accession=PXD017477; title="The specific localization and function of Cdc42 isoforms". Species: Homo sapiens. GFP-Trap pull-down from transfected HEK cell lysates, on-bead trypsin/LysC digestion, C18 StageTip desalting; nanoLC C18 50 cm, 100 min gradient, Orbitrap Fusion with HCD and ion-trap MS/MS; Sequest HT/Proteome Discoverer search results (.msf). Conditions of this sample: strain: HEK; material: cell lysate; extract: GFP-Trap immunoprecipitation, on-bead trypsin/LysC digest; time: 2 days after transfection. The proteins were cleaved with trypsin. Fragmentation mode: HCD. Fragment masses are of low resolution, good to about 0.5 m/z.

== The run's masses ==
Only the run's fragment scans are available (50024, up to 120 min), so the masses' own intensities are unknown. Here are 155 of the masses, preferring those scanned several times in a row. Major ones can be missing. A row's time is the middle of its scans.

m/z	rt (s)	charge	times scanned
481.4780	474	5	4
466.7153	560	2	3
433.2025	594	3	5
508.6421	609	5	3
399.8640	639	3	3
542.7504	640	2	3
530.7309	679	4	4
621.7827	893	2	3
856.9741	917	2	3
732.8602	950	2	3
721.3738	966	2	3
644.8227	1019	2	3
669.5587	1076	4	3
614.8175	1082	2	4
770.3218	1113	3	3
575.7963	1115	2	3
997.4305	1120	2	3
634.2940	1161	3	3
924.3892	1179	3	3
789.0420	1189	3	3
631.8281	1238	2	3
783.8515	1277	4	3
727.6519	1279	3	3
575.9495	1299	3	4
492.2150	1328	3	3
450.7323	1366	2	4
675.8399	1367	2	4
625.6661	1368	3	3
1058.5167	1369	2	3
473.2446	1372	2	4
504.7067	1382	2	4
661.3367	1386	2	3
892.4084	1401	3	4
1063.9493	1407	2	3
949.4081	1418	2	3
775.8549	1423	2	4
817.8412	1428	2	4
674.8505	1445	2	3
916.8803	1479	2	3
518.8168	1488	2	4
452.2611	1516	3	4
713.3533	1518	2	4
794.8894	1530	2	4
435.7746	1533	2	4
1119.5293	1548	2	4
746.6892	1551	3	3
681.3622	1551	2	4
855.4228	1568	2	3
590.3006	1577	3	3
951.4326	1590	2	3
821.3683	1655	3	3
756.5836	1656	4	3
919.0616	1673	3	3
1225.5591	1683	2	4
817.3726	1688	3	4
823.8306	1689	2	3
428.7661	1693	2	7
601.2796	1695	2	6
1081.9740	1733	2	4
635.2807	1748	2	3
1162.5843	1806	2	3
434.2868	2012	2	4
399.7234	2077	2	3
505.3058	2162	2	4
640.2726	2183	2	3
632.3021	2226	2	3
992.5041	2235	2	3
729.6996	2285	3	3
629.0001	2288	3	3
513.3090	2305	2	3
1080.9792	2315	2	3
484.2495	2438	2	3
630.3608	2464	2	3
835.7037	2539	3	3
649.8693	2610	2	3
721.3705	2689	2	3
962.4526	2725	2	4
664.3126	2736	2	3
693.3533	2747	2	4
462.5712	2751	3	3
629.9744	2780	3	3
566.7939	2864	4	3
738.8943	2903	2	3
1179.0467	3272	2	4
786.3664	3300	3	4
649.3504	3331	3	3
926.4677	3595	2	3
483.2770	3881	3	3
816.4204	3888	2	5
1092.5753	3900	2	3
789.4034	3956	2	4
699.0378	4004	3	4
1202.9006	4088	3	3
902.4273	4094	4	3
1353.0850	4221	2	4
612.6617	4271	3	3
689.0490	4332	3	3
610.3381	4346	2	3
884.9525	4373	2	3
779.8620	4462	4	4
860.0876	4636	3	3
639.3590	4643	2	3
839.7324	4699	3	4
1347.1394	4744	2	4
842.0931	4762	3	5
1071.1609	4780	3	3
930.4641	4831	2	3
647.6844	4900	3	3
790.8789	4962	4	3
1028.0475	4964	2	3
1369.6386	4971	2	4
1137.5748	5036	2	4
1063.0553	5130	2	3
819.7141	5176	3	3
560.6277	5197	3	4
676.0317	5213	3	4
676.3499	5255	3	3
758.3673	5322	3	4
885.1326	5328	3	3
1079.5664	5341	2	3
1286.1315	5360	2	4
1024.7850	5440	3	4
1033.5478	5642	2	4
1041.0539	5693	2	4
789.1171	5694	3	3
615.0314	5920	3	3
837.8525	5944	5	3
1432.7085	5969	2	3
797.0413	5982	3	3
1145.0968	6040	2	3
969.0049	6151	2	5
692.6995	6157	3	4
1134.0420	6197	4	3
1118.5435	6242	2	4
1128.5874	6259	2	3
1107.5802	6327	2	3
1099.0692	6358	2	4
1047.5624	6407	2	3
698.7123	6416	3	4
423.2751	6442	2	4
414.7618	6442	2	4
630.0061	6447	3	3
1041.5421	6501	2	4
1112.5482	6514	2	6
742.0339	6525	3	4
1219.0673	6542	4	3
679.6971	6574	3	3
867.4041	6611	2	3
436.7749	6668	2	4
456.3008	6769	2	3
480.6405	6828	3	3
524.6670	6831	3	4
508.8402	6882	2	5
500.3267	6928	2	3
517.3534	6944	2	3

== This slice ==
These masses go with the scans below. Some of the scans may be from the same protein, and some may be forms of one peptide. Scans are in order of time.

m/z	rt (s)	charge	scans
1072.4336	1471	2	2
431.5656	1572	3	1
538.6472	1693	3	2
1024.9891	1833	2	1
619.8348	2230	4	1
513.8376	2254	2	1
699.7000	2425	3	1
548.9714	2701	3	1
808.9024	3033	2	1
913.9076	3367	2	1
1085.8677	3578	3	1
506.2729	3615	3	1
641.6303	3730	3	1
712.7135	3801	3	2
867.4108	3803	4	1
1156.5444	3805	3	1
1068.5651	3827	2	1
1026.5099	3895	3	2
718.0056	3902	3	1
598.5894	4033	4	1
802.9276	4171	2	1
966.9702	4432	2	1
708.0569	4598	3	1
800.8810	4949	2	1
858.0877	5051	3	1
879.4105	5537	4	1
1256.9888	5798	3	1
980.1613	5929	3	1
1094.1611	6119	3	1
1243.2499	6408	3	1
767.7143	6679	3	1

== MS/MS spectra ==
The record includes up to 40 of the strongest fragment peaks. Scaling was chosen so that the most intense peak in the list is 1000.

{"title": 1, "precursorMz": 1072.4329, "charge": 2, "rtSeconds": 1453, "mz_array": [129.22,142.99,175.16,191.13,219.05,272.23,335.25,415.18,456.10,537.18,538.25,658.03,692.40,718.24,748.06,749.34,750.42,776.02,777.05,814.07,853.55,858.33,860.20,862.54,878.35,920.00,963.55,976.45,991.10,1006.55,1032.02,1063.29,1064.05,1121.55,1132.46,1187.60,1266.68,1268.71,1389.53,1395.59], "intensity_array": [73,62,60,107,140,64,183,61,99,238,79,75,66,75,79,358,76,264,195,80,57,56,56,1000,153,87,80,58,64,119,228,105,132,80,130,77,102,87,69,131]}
Marked peaks: y3 (335.25), y5 (537.18), y7 (749.34), y8 (878.35), y9 (1006.55), y11 (1268.71), y12++ (692.40), y14++ (814.07), y15++ (862.54), y16++ (920.00), y17++ (963.55), b2 (219.05), b11 (1266.68), b12 (1395.59), y1-H2O (129.22), y15-H2O++ (853.55), b8-H2O (858.33), a2 (191.13), precursor-H2O++ (1063.29), y5 13C (538.25), y7 13C (750.42)
Peptide candidates: {"SMSDPDQDFDKEPDSDSTK": "almost certain"}
From: Serine/threonine-protein kinase MRCK beta (CDC42BPB, Q9Y5S2)

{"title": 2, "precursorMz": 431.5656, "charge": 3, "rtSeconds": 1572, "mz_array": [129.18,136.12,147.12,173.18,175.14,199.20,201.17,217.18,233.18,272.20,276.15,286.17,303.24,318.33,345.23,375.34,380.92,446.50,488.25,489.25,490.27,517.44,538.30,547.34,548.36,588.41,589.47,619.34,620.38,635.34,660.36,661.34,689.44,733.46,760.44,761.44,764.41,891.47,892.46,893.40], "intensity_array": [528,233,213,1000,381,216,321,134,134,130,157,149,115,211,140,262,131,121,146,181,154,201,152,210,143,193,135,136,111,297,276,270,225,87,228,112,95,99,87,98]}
Marked peaks: y1 (175.14), y2 (303.24), y4 (517.44), y5 (588.41), y6 (689.44), y6++ (345.23), y7 (760.44), y7++ (380.92), y8 (891.47), y8++ (446.50), y2-NH3 (286.17), y7 13C (761.44)
Peptide candidates: {"GCQLMATATLKR": "highly likely"}
From: Serine/threonine-protein kinase MRCK beta (CDC42BPB, Q9Y5S2)

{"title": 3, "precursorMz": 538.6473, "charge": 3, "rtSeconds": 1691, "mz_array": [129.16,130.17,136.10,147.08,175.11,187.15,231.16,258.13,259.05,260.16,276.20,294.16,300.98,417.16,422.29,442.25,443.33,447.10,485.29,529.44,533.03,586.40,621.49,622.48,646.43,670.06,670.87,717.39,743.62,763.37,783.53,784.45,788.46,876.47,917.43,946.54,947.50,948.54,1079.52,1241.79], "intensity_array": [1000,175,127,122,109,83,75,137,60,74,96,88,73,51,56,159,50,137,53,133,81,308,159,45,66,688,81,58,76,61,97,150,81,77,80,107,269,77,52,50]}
Marked peaks: y1 (147.08), y2 (260.16), y6 (646.43), y7 (717.39), y8 (788.46), y9 (917.43), y13++ (670.06), y13+++ (447.10), y14++ (743.62), b2 (276.20), y1-H2O (129.16), b2-H2O (258.13), b10-H2O (1079.52), a4 (442.25), b3++ or y3++ (187.15), b12++ or y12++ (621.49), precursor-H2O+++ (533.03)
Peptide candidates: {"KFPPVKEAAESGIIK": "almost certain"}
From: Protein MON2 homolog (MON2, Q7Z3U7)

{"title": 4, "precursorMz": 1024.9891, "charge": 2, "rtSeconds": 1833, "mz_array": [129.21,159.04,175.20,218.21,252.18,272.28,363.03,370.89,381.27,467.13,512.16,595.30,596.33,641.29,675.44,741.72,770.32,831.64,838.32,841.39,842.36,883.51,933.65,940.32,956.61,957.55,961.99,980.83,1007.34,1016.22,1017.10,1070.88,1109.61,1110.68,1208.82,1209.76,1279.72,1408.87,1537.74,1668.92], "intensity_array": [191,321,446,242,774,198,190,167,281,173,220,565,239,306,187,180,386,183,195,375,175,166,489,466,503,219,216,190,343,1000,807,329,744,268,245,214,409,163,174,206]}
Marked peaks: y1 (175.20), y3 (467.13), y4 (595.30), y6 (838.32), y9 (1109.61), y10 (1208.82), y11 (1279.72), y12 (1408.87), y13 (1537.74), y14 (1668.92), y16++ (956.61), b2 (252.18), b3 (381.27), b4 (512.16), b5 (641.29), b6 (770.32), b7 (841.39), b8 (940.32), precursor-H2O++ (1016.22), y4 13C (596.33), b7 13C (842.36), y9 13C (1110.68), y10 13C (1209.76)
Peptide candidates: {"HNEMEEAVGTIKDKYER": "almost certain"}
From: Serine/threonine-protein kinase MRCK beta (CDC42BPB, Q9Y5S2)

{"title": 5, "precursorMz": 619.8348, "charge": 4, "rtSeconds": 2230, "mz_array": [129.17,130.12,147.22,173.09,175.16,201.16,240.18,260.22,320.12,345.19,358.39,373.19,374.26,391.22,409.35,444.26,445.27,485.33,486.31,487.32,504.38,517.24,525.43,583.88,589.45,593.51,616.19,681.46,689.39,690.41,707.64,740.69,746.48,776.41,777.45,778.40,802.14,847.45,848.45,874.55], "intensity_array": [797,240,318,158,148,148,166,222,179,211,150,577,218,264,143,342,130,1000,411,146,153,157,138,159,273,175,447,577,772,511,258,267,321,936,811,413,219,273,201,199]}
Marked peaks: y1 (147.22), y2 (260.22), y3 (391.22), y4 (504.38), y6 (746.48), y7 (874.55), y18+++ (707.64), y19+++ (740.69), b9++ (525.43), b10++ (589.45), b12++ (681.46), b14++ (802.14), y1-H2O (129.17), y3-H2O (373.19), b2-H2O (240.18)
Peptide candidates: {"KEVHDSESHQLALQKEILMLK": "almost certain"}
From: Serine/threonine-protein kinase MRCK beta (CDC42BPB, Q9Y5S2)

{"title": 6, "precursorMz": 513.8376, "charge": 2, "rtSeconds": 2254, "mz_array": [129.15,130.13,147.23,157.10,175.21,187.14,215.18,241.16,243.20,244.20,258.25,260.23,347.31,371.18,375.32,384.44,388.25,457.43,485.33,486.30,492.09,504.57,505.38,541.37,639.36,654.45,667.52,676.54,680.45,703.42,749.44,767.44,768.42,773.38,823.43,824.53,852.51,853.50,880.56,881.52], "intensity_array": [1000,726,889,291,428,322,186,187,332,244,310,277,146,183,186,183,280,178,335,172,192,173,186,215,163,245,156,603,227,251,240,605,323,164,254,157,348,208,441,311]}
Marked peaks: y1 (147.23), y2 (260.23), y3 (347.31), b2 (215.18), b3 (371.18), b6 (680.45), b7 (767.44), b7++ (384.44), b8 (880.56), y1-H2O (129.15), y2-NH3 (243.20), b7-H2O (749.44), a2 (187.14), b7 13C (768.42), b8 13C (881.52)
Peptide candidates: {"TLRVPLSLK": "almost certain"}
From: Protein MON2 homolog (MON2, Q7Z3U7)

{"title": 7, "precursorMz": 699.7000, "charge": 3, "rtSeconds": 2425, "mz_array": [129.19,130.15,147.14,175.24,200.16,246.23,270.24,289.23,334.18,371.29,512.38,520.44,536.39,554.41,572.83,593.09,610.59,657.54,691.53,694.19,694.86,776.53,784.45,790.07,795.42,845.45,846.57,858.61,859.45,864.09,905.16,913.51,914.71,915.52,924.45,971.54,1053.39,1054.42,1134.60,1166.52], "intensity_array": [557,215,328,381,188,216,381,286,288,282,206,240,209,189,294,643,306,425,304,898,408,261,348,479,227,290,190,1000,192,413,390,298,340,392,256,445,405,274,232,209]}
Marked peaks: y1 (175.24), y2 (289.23), y7 (915.52), y8++ (536.39), y9++ (593.09), y10++ (657.54), y14++ (864.09), b3 (371.29), b7 (784.45), b8 (913.51), b13++ (776.53), b15++ (905.16), a1 (129.19)
Peptide candidates: {"RVDALNDEIRQLQQENR": "highly likely"}
From: Structural maintenance of chromosomes protein 3 (SMC3, Q9UQE7)

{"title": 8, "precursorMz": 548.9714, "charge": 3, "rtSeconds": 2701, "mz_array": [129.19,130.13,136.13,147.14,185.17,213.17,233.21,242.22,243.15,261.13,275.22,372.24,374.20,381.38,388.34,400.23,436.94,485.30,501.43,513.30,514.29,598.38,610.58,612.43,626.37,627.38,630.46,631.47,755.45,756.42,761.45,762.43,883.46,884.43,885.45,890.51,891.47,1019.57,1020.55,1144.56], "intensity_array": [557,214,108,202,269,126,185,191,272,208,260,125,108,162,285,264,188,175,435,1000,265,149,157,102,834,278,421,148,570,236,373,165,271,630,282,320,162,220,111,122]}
Marked peaks: y1 (147.14), y2 (275.22), y3 (388.34), y4 (501.43), y5 (630.46), y6 (761.45), y6++ (381.38), y7 (890.51), y8 (1019.57), b2++ (136.13), b3 (400.23), b4 (513.30), b5 (626.37), b6 (755.45), b7 (884.43), b9 (1144.56), y1-H2O (129.19), y5-H2O (612.43), y7-H2O++ (436.94), a2 (243.15), a4 (485.30), a5 (598.38), a3 or y6-H2O++ (372.24), b4 13C (514.29), b5 13C (627.38), y5 13C (631.47), b6 13C (756.42), y6 13C (762.43), b7 13C (885.45), y7 13C (891.47), y8 13C (1020.55)
Peptide candidates: {"NRELLEEMEILKK": "almost certain"}
From: Serine/threonine-protein kinase MRCK beta (CDC42BPB, Q9Y5S2)

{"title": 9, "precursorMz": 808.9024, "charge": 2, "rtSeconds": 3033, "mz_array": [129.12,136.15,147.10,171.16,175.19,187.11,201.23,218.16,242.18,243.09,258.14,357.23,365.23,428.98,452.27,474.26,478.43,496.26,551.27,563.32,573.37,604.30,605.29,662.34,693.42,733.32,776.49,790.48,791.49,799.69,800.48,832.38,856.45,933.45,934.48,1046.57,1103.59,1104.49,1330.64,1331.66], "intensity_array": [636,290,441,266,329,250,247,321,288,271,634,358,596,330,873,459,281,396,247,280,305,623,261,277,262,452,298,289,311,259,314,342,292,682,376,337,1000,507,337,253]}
Marked peaks: y1 (147.10), y2 (218.16), y6 (604.30), y7 (733.32), y8 (832.38), y9 (933.45), y10 (1046.57), y11 (1103.59), y14 (1330.64), b2 (129.12), y2-NH3 (201.23), b7-H2O (496.26), a11 (856.45), precursor-H2O++ (799.69), y6 13C (605.29), y9 13C (934.48), y11 13C (1104.49), y14 13C (1331.66)
Peptide candidates: {"GAGTGGLGLTVEGPCEAK": "highly likely"}
From: Filamin-B (FLNB, O75369) (or a close relative)

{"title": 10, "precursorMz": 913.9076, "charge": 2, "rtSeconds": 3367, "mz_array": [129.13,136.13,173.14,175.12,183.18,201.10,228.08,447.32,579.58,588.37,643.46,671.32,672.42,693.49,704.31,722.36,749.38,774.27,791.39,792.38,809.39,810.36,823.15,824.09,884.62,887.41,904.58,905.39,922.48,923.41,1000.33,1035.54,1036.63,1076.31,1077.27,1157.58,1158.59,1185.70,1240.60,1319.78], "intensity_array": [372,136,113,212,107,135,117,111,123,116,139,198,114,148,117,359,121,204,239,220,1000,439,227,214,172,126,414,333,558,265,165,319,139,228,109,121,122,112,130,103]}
Marked peaks: nothing assigned
Peptide candidates: not identified

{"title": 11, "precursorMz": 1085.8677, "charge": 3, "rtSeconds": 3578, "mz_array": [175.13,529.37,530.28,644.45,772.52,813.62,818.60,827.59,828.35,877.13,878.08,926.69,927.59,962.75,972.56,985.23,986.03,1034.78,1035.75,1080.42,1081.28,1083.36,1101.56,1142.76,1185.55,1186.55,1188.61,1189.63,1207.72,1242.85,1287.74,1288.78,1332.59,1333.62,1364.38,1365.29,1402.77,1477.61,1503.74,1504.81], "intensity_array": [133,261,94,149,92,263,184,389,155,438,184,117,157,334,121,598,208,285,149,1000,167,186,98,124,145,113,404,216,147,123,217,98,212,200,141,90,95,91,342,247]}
Marked peaks: y1 (175.13), y4 (529.37), y5 (644.45), y6 (772.52), y8 (972.56), y9 (1101.56), y10 (1188.61), y11 (1287.74), y12 (1402.77), y13 (1503.74), y17++ (962.75), b9 (1185.55), b10 (1332.59), b13++ (827.59), b14++ (877.13), b15++ (927.59), b17++ (1034.78), b19++ (1142.76), b23++ (1364.38), b25++ (1477.61), b13-H2O++ (818.60), b16++ or b25+++ (985.23), b21++ or y21-H2O++ (1242.85), y4 13C (530.28), b9 13C (1186.55), y10 13C (1189.63), y11 13C (1288.78), b10 13C (1333.62), y13 13C (1504.81)
Peptide candidates: {"IMNHEERFQFPSHVTDVSEEAKDLIQR": "almost certain"}
From: Serine/threonine-protein kinase MRCK beta (CDC42BPB, Q9Y5S2)

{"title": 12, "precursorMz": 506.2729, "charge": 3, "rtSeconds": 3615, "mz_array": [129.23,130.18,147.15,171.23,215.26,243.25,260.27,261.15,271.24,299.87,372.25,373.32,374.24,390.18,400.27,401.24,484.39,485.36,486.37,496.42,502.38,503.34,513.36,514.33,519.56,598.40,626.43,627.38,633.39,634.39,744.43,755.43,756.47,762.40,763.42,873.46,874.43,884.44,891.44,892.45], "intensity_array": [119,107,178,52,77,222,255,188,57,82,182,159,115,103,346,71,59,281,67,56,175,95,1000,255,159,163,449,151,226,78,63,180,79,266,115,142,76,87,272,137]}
Relative to scan 8, the neutral mass is about 128.10 Da lighter. Shared peaks include that scan's b3, b4, b5, b6, b7 and y1. Shifted by that mass: scan 8's y3 to 260.27 (y2 here), y4 to 373.32 (y3 here), y5 to 502.38 (y4 here), y6 to 633.39 (y5 here), y7 to 762.40 (y6 here).
Marked peaks: y1 (147.15), y2 (260.27), y3 (373.32), y4 (502.38), y5 (633.39), y6 (762.40), y7 (891.44), b2 (271.24), b3 (400.27), b4 (513.36), b5 (626.43), b6 (755.43), b7 (884.44), y1-H2O (129.23), y4-H2O (484.39), y6-H2O (744.43), y7-H2O (873.46), b4-NH3 (496.42), a3 (372.25), a5 (598.40), y2-NH3 or a2 (243.25), y4-NH3 or a4 (485.36), b3 13C (401.24), b4 13C (514.33), b5 13C (627.38), y5 13C (634.39), b6 13C (756.47), y6 13C (763.42), y7 13C (892.45)
Peptide candidates: {"NRELLEEMEILK": "almost certain"}
From: Serine/threonine-protein kinase MRCK beta (CDC42BPB, Q9Y5S2)

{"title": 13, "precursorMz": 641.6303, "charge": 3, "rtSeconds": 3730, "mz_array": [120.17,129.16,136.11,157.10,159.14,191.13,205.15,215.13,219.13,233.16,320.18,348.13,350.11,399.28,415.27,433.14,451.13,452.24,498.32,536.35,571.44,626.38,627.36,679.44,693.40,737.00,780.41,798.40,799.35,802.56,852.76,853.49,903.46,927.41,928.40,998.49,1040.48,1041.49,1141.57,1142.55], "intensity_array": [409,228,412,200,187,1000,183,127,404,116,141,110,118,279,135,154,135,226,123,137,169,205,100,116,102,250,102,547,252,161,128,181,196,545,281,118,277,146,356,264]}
Marked peaks: y3 (399.28), y4 (498.32), y5 (626.38), y7 (798.40), y8 (927.41), y9 (1040.48), y10 (1141.57), y10++ (571.44), y12++ (679.44), y13++ (737.00), y14++ (802.56), y15++ (852.76), b2 (219.13), b3 (320.18), b4 (451.13), y7-H2O (780.41), a2 (191.13), b4-H2O or b8-H2O++ (433.14), imm(F) (120.17), y5 13C (627.36), y7 13C (799.35), y8 13C (928.40), y9 13C (1041.49), y10 13C (1142.55)
Peptide candidates: {"AFTMDCITLEGDQVSHR": "highly likely"}
From: Structural maintenance of chromosomes protein 3 (SMC3, Q9UQE7)

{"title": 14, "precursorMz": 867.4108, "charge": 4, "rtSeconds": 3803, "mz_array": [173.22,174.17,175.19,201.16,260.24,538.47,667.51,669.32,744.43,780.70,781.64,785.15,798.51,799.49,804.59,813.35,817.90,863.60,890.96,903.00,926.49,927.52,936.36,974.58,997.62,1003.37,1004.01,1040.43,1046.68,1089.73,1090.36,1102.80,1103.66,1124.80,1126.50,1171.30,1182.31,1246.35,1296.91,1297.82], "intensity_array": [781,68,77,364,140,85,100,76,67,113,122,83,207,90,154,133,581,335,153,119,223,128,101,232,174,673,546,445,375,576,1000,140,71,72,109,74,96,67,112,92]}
Marked peaks: y1 (175.19), y4 (538.47), y5 (667.51), y6 (798.51), y7 (926.49), y9 (1126.50), y18++ (1124.80), y19++ (1182.31), y20++ (1246.35), y21++ (1296.91), y23+++ (936.36), y24+++ (974.58), y25+++ (1003.37), y27+++ (1089.73), b2 (201.16), b19++ (1102.80), b20++ (1171.30), a2 (173.22), y6 13C (799.49), y7 13C (927.52)
Peptide candidates: {"SIMQSNTLTKDEDVQRDLEHSLQMEAYER": "almost certain"}
From: Serine/threonine-protein kinase MRCK beta (CDC42BPB, Q9Y5S2)

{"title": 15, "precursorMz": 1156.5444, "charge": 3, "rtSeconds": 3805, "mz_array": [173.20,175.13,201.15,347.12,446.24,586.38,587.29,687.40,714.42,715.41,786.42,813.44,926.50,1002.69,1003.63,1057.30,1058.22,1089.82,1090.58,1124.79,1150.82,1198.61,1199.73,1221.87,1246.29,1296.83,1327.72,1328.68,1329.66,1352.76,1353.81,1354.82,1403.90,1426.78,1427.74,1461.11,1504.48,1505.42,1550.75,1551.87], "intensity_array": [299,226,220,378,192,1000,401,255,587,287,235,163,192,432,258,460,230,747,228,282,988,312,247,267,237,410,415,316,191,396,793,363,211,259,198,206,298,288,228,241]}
Marked peaks: y1 (175.13), y7 (926.50), y16++ (1002.69), y18++ (1124.79), y20++ (1246.29), y21++ (1296.83), y23++ (1403.90), y24++ (1461.11), y25++ (1504.48), y27+++ (1089.82), b2 (201.15), a2 (173.20)
Peptide candidates: {"SIMQSNTLTKDEDVQRDLEHSLQMEAYER as its M+1 isotope": "about even", "SIMQSN(+0.98)TLTKDEDVQRDLEHSLQMEAYER": "less likely", "SIMQSNTLTKDEDVQ(+0.98)RDLEHSLQMEAYER": "less likely"}
From: Serine/threonine-protein kinase MRCK beta (CDC42BPB, Q9Y5S2), if the peptide is right

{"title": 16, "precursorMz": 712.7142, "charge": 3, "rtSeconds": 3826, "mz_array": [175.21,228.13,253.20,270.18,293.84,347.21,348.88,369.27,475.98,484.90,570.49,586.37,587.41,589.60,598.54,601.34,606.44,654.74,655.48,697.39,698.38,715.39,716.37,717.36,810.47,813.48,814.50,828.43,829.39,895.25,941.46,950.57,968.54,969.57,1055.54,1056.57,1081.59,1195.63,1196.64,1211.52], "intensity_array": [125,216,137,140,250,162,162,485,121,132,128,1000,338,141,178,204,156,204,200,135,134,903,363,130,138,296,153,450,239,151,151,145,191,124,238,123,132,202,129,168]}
Marked peaks: y1 (175.21), y3 (369.27), y5 (601.34), y6 (715.39), y7 (828.43), y8 (941.46), y9 (1055.54), b2 (270.18), b7 (810.47), b9 (968.54), b9++ (484.90), b10 (1081.59), b11 (1195.63), b11++ (598.54), y6-H2O (697.39), b2-NH3 (253.20), b9-H2O (950.57), b9-H2O++ (475.98), b12++ or y12-H2O++ (654.74), y6 13C (716.37), y7 13C (829.39), b9 13C (969.57), y9 13C (1056.57), b11 13C (1196.64)
Peptide candidates: {"IRPLNSEGTLNLLNCEPPR": "highly likely"}
From: Serine/threonine-protein kinase MRCK beta (CDC42BPB, Q9Y5S2)

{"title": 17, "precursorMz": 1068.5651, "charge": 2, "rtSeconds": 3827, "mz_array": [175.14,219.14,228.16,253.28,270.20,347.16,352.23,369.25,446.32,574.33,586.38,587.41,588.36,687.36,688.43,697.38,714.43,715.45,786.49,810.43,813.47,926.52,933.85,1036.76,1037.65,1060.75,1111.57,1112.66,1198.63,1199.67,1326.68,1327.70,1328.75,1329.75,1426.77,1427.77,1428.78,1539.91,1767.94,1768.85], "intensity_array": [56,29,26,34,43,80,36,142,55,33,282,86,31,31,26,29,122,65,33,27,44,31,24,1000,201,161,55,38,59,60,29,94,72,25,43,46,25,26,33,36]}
The same neutral mass as scan 16, at another charge and at about the same time. Shared peaks include scan 16's b2, y1 and y3.
Marked peaks: y1 (175.14), y3 (369.25), y12 (1326.68), y17++ (933.85), b2 (270.20), b16 (1767.94), y3-NH3 (352.23), y6-H2O (697.38), b2-NH3 (253.28), b16 13C (1768.85)
Peptide candidates: {"IRPLNSEGTLNLLNCEPPR": "highly likely"}
From: Serine/threonine-protein kinase MRCK beta (CDC42BPB, Q9Y5S2)

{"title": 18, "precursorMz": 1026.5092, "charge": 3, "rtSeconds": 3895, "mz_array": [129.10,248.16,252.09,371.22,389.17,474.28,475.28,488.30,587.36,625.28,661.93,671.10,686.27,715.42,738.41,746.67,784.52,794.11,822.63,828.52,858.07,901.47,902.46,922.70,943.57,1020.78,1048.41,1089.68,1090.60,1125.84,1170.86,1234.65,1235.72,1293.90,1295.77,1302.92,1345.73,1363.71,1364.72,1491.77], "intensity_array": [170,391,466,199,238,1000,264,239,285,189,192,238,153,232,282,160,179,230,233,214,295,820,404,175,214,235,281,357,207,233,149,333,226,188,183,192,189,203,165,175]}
Marked peaks: y2 (248.16), y4 (474.28), y5 (587.36), y6 (715.42), y7 (828.52), y8 (943.57), y9 (1090.60), y11 (1234.65), y12 (1363.71), y14 (1491.77), y14++ (746.67), y21++ (1170.86), y23++ (1295.77), b2 (252.09), b3 (389.17), b4 (488.30), b5 (625.28), b6 (738.41), b7 (901.47), b13++ (794.11), b14++ (822.63), b15++ (858.07), b16++ (922.70), b20++ (1125.84), b23++ (1302.92), y1-H2O (129.10), b3-H2O (371.22), b23-H2O++ (1293.90), precursor-H2O+++ (1020.78), y4 13C (475.28), b7 13C (902.46), y11 13C (1235.72), y12 13C (1364.72)
Peptide candidates: {"NHHVHLYPWSSLDGAEGSFDIKLPETK": "almost certain"}
From: Serine/threonine-protein kinase MRCK beta (CDC42BPB, Q9Y5S2)

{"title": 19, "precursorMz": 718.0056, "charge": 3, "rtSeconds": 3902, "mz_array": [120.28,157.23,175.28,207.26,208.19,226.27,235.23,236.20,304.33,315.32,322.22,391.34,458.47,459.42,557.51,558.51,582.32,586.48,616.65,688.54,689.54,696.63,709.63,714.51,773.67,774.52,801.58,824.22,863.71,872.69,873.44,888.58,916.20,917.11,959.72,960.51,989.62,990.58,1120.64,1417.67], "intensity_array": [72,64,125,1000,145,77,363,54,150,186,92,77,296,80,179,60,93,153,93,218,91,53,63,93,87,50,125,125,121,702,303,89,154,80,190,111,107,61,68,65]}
Marked peaks: y1 (175.28), y4 (458.47), y5 (557.51), y6 (688.54), y7 (801.58), y8 (888.58), y13 (1417.67), y13++ (709.63), y14++ (773.67), y15++ (824.22), y16++ (872.69), y17++ (916.20), y18++ (959.72), b2 (235.23), b3 (322.22), b19++ (989.62), y1-H2O (157.23), y16-H2O++ (863.71), b4-H2O (391.34), a2 (207.26), b3-H2O or b6++ (304.33), b11-H2O++ or y16+++ (582.32), imm(F) (120.28), y4 13C (459.42), y5 13C (558.51), y6 13C (689.54)
Peptide candidates: {"SFSSPTQCSH[+15.9949]CT[-18.0106]SLMVGLIR": "less likely", "SFSSPTQCSHCT[-18.0106]SLM[+15.9949]VGLIR": "less likely", "SFSSPTQCS[-18.0106]HCTSLM[+15.9949]VGLIR": "less likely"}
Positional isomers that this scan does not fully resolve.
From: Serine/threonine-protein kinase MRCK beta (CDC42BPB, Q9Y5S2), if the peptide is right

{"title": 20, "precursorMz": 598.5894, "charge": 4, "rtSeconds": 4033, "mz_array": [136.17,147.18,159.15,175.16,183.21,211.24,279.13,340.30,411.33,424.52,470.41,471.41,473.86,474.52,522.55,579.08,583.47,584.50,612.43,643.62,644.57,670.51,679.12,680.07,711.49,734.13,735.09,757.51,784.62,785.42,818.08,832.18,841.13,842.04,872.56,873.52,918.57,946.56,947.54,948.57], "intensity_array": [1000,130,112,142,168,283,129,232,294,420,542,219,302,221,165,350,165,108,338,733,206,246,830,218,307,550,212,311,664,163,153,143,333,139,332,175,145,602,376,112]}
Marked peaks: y1 (147.18), y4 (470.41), y5 (583.47), y6 (670.51), y7 (757.51), y8 (872.56), b7++ (424.52), b8 (946.56), b8++ (473.86), b9++ (522.55), b10++ (579.08), b11++ (643.62), b12++ (679.12), b14++ (818.08), b19+++ (711.49), a8 (918.57), imm(Y) (136.17), y4 13C (471.41), y8 13C (873.52), b8 13C (947.54)
Peptide candidates: {"LRNQVVHVPLEAYDSSLPLIK": "almost certain"}
From: Serine/threonine-protein kinase MRCK beta (CDC42BPB, Q9Y5S2)

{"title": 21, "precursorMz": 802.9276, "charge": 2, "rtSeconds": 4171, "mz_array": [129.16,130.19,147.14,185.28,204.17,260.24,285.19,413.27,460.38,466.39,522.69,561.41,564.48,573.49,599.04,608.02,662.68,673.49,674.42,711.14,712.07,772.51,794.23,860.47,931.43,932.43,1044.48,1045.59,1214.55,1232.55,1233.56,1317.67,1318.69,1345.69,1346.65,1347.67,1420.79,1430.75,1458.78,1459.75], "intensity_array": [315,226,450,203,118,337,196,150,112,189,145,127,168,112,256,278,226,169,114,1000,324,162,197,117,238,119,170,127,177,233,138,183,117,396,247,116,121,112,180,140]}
Marked peaks: y1 (147.14), y2 (260.24), y4 (460.38), y5 (561.41), y6 (674.42), y12 (1317.67), b7 (860.47), b8 (931.43), b8++ (466.39), b9 (1044.48), b10++ (573.49), b11 (1232.55), b12 (1345.69), b12++ (673.49), b13 (1458.78), y1-H2O (129.16), b11-H2O (1214.55), a13 (1430.75), precursor-H2O++ (794.23), b8 13C (932.43), b9 13C (1045.59), b11 13C (1233.56), y12 13C (1318.69), b12 13C (1346.65), b13 13C (1459.75)
Peptide candidates: {"MREWGAEALTSLIK": "almost certain"}
From: Protein MON2 homolog (MON2, Q7Z3U7)

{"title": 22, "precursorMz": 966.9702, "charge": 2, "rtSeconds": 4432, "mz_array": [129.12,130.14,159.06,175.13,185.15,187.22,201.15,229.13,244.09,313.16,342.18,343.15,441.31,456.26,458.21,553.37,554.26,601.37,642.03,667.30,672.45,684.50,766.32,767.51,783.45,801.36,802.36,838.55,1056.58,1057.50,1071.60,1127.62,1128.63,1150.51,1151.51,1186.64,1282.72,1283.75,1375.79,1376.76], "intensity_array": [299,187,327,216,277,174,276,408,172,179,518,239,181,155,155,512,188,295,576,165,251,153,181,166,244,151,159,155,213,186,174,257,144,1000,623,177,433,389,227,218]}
Marked peaks: y5 (601.37), y6 (672.45), y10 (1150.51), b2 (229.13), b3 (342.18), b4 (441.31), b6 (684.50), b7 (783.45), y1-H2O (129.12), b6-NH3 (667.30), b7-NH3 (766.32), a2 (201.15), y10 13C (1151.51)
Peptide candidates: {"DLLVENVPYCDAPTQKQ": "highly likely"}
From: Complex III assembly factor LYRM7 (LYRM7, Q5U5X0)

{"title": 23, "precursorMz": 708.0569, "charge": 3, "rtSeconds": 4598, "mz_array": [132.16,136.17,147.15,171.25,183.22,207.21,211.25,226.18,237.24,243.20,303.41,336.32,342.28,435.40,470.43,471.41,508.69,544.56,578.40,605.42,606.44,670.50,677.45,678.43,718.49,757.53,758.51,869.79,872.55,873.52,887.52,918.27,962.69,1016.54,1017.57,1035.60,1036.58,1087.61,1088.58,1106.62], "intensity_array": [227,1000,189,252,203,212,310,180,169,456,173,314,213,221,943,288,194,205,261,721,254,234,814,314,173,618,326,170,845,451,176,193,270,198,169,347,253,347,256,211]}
Compared with scan 20, this peptide measures about 269.18 Da lighter. Shared peaks include scan 20's y1, y4, y6, y7 and y8. Moved by the same mass, divided by the ion's charge: that scan's b8 to 677.45 (b6 here), b11++ to 508.69 (b9++ here), b12++ to 544.56 (b10++ here).
Marked peaks: y1 (147.15), y4 (470.43), y6 (670.50), y7 (757.53), y8 (872.55), y9 (1035.60), y10 (1106.62), b2 (243.20), b3 (342.28), b5 (578.40), b6 (677.45), b8 (887.52), b9 (1016.54), b9++ (508.69), b10 (1087.61), b10++ (544.56), b2-NH3 (226.18), imm(Y) (136.17), y4 13C (471.41), b6 13C (678.43), y7 13C (758.51), y8 13C (873.52), y9 13C (1036.58), b10 13C (1088.58)
Peptide candidates: {"NQVVHVPLEAYDSSLPLIK": "almost certain"}
From: Serine/threonine-protein kinase MRCK beta (CDC42BPB, Q9Y5S2)

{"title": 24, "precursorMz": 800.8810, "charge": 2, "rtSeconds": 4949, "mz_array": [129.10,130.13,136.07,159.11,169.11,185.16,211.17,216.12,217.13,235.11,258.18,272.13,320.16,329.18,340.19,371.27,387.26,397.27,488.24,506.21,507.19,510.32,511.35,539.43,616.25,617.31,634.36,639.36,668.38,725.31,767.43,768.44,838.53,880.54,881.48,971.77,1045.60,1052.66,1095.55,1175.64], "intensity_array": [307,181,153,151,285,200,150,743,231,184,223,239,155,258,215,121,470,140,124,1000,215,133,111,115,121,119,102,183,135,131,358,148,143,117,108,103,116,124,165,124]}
Marked peaks: y2 (235.11), y5 (506.21), y6 (634.36), b2 (216.12), b3 (329.18), b5 (539.43), b6 (668.38), b7 (725.31), b8 (838.53), b10 (1095.55), y3-H2O (320.16), y5-H2O (488.24), y6-H2O (616.25), y11 or b11-NH3 (1175.64), y5 13C (507.19)
Peptide candidates: {"SQLPLEGLEQPACDT": "highly likely"}
From: Serine/threonine-protein kinase MRCK beta (CDC42BPB, Q9Y5S2)

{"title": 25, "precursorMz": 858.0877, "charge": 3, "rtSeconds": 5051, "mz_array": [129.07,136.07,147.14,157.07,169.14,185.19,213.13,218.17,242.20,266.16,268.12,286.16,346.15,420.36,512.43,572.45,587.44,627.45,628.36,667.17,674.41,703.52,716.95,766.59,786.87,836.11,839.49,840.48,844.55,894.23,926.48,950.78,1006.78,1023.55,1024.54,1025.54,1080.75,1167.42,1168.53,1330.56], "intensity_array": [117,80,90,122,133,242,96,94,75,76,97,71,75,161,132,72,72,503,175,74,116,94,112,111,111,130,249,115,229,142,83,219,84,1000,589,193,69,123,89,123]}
Marked peaks: nothing assigned
Peptide candidates: none found

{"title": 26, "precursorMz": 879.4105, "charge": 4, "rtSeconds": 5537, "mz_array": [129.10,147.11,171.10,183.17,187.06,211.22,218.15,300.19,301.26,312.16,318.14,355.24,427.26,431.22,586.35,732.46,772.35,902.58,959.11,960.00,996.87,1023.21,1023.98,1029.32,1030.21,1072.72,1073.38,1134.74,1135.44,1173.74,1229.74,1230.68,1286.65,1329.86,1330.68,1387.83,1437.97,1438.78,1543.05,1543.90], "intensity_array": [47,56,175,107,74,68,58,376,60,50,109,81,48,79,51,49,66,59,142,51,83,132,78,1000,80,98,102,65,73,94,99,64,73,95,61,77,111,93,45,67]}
Marked peaks: nothing assigned
Peptide candidates: none found

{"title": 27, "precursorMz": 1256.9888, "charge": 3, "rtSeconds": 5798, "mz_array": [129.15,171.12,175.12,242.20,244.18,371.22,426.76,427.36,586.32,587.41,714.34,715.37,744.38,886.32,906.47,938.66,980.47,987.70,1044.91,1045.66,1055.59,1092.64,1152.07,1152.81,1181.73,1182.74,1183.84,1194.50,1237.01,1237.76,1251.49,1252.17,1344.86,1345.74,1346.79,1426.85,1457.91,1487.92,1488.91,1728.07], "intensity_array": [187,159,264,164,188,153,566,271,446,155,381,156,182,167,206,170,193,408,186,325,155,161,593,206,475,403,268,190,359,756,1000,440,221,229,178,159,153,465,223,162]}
Marked peaks: y1 (175.12), y7++ (426.76), y18++ (987.70), y19++ (1044.91), y22++ (1237.01), y32+++ (1152.07), y33+++ (1194.50), b12 (1181.73), b2-H2O (171.12), b12 13C (1182.74)
Peptide candidates: {"STQPGVIASQVLDLRDDEFSVSSVLASDVIHATRR": "about even"}
From: Serine/threonine-protein kinase MRCK beta (CDC42BPB, Q9Y5S2), if the peptide is right

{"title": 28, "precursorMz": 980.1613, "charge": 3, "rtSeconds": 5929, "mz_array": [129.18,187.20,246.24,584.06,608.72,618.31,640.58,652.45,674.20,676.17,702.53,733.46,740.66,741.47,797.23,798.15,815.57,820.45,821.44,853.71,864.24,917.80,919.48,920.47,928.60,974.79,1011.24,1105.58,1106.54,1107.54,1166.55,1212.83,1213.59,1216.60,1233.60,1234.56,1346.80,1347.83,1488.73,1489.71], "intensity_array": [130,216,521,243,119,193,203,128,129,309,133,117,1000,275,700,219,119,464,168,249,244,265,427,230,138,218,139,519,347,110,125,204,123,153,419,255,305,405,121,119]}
Marked peaks: y2 (246.24), y5 (618.31), y6 (733.46), y7 (820.45), y8 (919.48), y9 (1105.58), y10 (1233.60), y11 (1346.80), y20++ (1212.83), b6 (652.45), b10 (1166.55), b10++ (584.06), b11++ (640.58), b12++ (676.17), b13++ (740.66), b14++ (797.23), b15++ (853.71), b16++ (917.80), b17+++ or y11++ (674.20), y10-NH3 or b21-H2O++ (1216.60), y8 13C (920.47), y9 13C (1106.54), y10 13C (1234.56)
Peptide candidates: {"KESVAHWEAQIAEIIQWVSDEKDAR": "almost certain"}
From: Serine/threonine-protein kinase MRCK beta (CDC42BPB, Q9Y5S2)

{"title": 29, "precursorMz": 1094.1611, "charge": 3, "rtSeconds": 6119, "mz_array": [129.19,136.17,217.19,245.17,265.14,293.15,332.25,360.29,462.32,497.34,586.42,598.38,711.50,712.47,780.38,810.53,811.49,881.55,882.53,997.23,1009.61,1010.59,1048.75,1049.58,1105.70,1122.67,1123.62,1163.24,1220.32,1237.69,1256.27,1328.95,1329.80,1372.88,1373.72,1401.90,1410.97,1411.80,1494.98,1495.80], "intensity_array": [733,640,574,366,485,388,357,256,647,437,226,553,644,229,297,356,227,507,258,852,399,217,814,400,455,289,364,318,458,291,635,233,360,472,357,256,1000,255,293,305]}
Marked peaks: y3 (360.29), y4 (497.34), y5 (598.38), y6 (711.50), y7 (810.53), y8 (881.55), y9 (1009.61), y10 (1122.67), y11 (1237.69), y19++ (1048.75), y22++ (1220.32), y24++ (1328.95), y25++ (1372.88), y27++ (1494.98), y27+++ (997.23), b2 (293.15), a2 (265.14), imm(Y) (136.17), y6 13C (712.47), y7 13C (811.49), y8 13C (882.53), y9 13C (1010.59)
Peptide candidates: {"YEPFSFADDIGSNNCGYYDLQAVLTHQGR": "highly likely"}
From: Ubiquitin carboxyl-terminal hydrolase 14 (USP14, P54578)

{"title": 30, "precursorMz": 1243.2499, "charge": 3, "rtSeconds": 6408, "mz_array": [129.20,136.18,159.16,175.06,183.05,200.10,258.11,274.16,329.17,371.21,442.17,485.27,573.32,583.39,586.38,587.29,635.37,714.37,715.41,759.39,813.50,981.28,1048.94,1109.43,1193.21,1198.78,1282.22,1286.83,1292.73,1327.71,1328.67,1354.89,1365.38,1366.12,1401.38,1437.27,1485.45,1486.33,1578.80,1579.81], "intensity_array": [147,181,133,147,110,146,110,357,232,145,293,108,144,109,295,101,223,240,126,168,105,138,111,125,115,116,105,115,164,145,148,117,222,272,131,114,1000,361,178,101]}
Marked peaks: y1 (175.06), y2 (274.16), y5 (635.37), y10 (1198.78), y25++ (1366.12), y26++ (1401.38), y28++ (1485.45), b2 (200.10), b3 (329.17), b4 (442.17), b5 (573.32), b6 (759.39), y3-H2O (371.21), b2-NH3 (183.05), imm(Y) (136.18), imm(W) (159.16)
Peptide candidates: {"AQELMWPAAPVACSCSPTHVTVYSEYGVDVFDVR": "highly likely"}
From: Serine/threonine-protein kinase MRCK beta (CDC42BPB, Q9Y5S2)

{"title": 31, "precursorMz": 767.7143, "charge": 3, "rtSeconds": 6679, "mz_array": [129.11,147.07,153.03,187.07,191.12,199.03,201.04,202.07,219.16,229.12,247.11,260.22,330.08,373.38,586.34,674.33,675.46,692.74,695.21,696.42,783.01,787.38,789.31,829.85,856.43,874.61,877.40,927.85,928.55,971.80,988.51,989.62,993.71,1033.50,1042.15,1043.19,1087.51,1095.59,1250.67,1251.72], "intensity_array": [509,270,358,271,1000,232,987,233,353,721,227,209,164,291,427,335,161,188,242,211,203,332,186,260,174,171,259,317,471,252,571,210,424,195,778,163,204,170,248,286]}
Marked peaks: y1 (147.07), y2 (260.22), y3 (373.38), y3++ (187.07), y5 (674.33), y6 (787.38), y7 (874.61), y8 (988.51), y9 (1087.51), y10 (1250.67), y14++ (877.40), y15++ (927.85), y16++ (993.71), y17++ (1042.15), y17+++ (695.21), b2 (219.16), y1-H2O (129.11), y7-H2O (856.43), b2-H2O (201.04), a2 (191.12), y5 13C (675.46), y8 13C (989.62)
Peptide candidates: {"AFPMTMDEKYVNSIWDLLK": "almost certain"}
From: Cullin-3 (CUL3, Q13618)

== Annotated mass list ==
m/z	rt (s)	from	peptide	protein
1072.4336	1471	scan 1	SMSDPDQDFDKEPDSDSTK	CDC42BPB
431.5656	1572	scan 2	GCQLMATATLKR	CDC42BPB
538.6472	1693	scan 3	KFPPVKEAAESGIIK	MON2
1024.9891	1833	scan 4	HNEMEEAVGTIKDKYER	CDC42BPB
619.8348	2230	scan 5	KEVHDSESHQLALQKEILMLK	CDC42BPB
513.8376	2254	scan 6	TLRVPLSLK	MON2
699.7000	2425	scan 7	RVDALNDEIRQLQQENR	SMC3
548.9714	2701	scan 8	NRELLEEMEILKK	CDC42BPB
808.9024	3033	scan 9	GAGTGGLGLTVEGPCEAK	FLNB (or a close relative)
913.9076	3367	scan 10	unknown	-
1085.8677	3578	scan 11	IMNHEERFQFPSHVTDVSEEAKDLIQR	CDC42BPB
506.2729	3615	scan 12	NRELLEEMEILK	CDC42BPB
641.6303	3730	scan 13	AFTMDCITLEGDQVSHR	SMC3
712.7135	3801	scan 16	IRPLNSEGTLNLLNCEPPR	CDC42BPB
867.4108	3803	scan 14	SIMQSNTLTKDEDVQRDLEHSLQMEAYER	CDC42BPB
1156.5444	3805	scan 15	SIMQSNTLTKDEDVQRDLEHSLQMEAYER as its M+1 isotope (only a guess)	CDC42BPB, if the peptide is right
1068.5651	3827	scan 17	IRPLNSEGTLNLLNCEPPR	CDC42BPB
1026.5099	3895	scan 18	NHHVHLYPWSSLDGAEGSFDIKLPETK	CDC42BPB
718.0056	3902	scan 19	SFSSPTQCSH[+15.9949]CT[-18.0106]SLMVGLIR (only a guess)	CDC42BPB, if the peptide is right
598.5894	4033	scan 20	LRNQVVHVPLEAYDSSLPLIK	CDC42BPB
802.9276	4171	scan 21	MREWGAEALTSLIK	MON2
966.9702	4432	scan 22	DLLVENVPYCDAPTQKQ	LYRM7
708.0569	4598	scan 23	NQVVHVPLEAYDSSLPLIK	CDC42BPB
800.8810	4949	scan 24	SQLPLEGLEQPACDT	CDC42BPB
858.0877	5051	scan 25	unknown	-
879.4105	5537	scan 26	unknown	-
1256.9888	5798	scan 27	STQPGVIASQVLDLRDDEFSVSSVLASDVIHATRR (uncertain)	CDC42BPB, if the peptide is right
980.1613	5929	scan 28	KESVAHWEAQIAEIIQWVSDEKDAR	CDC42BPB
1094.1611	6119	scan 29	YEPFSFADDIGSNNCGYYDLQAVLTHQGR	USP14
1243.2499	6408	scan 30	AQELMWPAAPVACSCSPTHVTVYSEYGVDVFDVR	CDC42BPB
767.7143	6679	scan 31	AFPMTMDEKYVNSIWDLLK	CUL3

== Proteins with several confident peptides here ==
- Scans 1, 2, 4, 5, 8, 11, 12, 14, 16, 17, 18, 20, 23, 24, 28 and 30: 15 peptides of Serine/threonine-protein kinase MRCK beta (CDC42BPB, Q9Y5S2). These scans cover residues 293-319, 417-445, 717-737, 748-764, 808-832, 918-930, 1221-1241, 1300-1338, 1457-1490, 1503-1521, 1657-1675 and 1697-1711 of its 1711 residues. Scans 15, 19 and 27 may belong here too.
- Scans 3, 6 and 21: 3 peptides of Protein MON2 homolog (MON2, Q7Z3U7). These scans cover residues 31-45, 831-844 and 1442-1450 of its 1717 residues.
- Scans 7 and 13: 2 peptides of Structural maintenance of chromosomes protein 3 (SMC3, Q9UQE7). These scans cover residues 645-661 and 796-812 of its 1217 residues.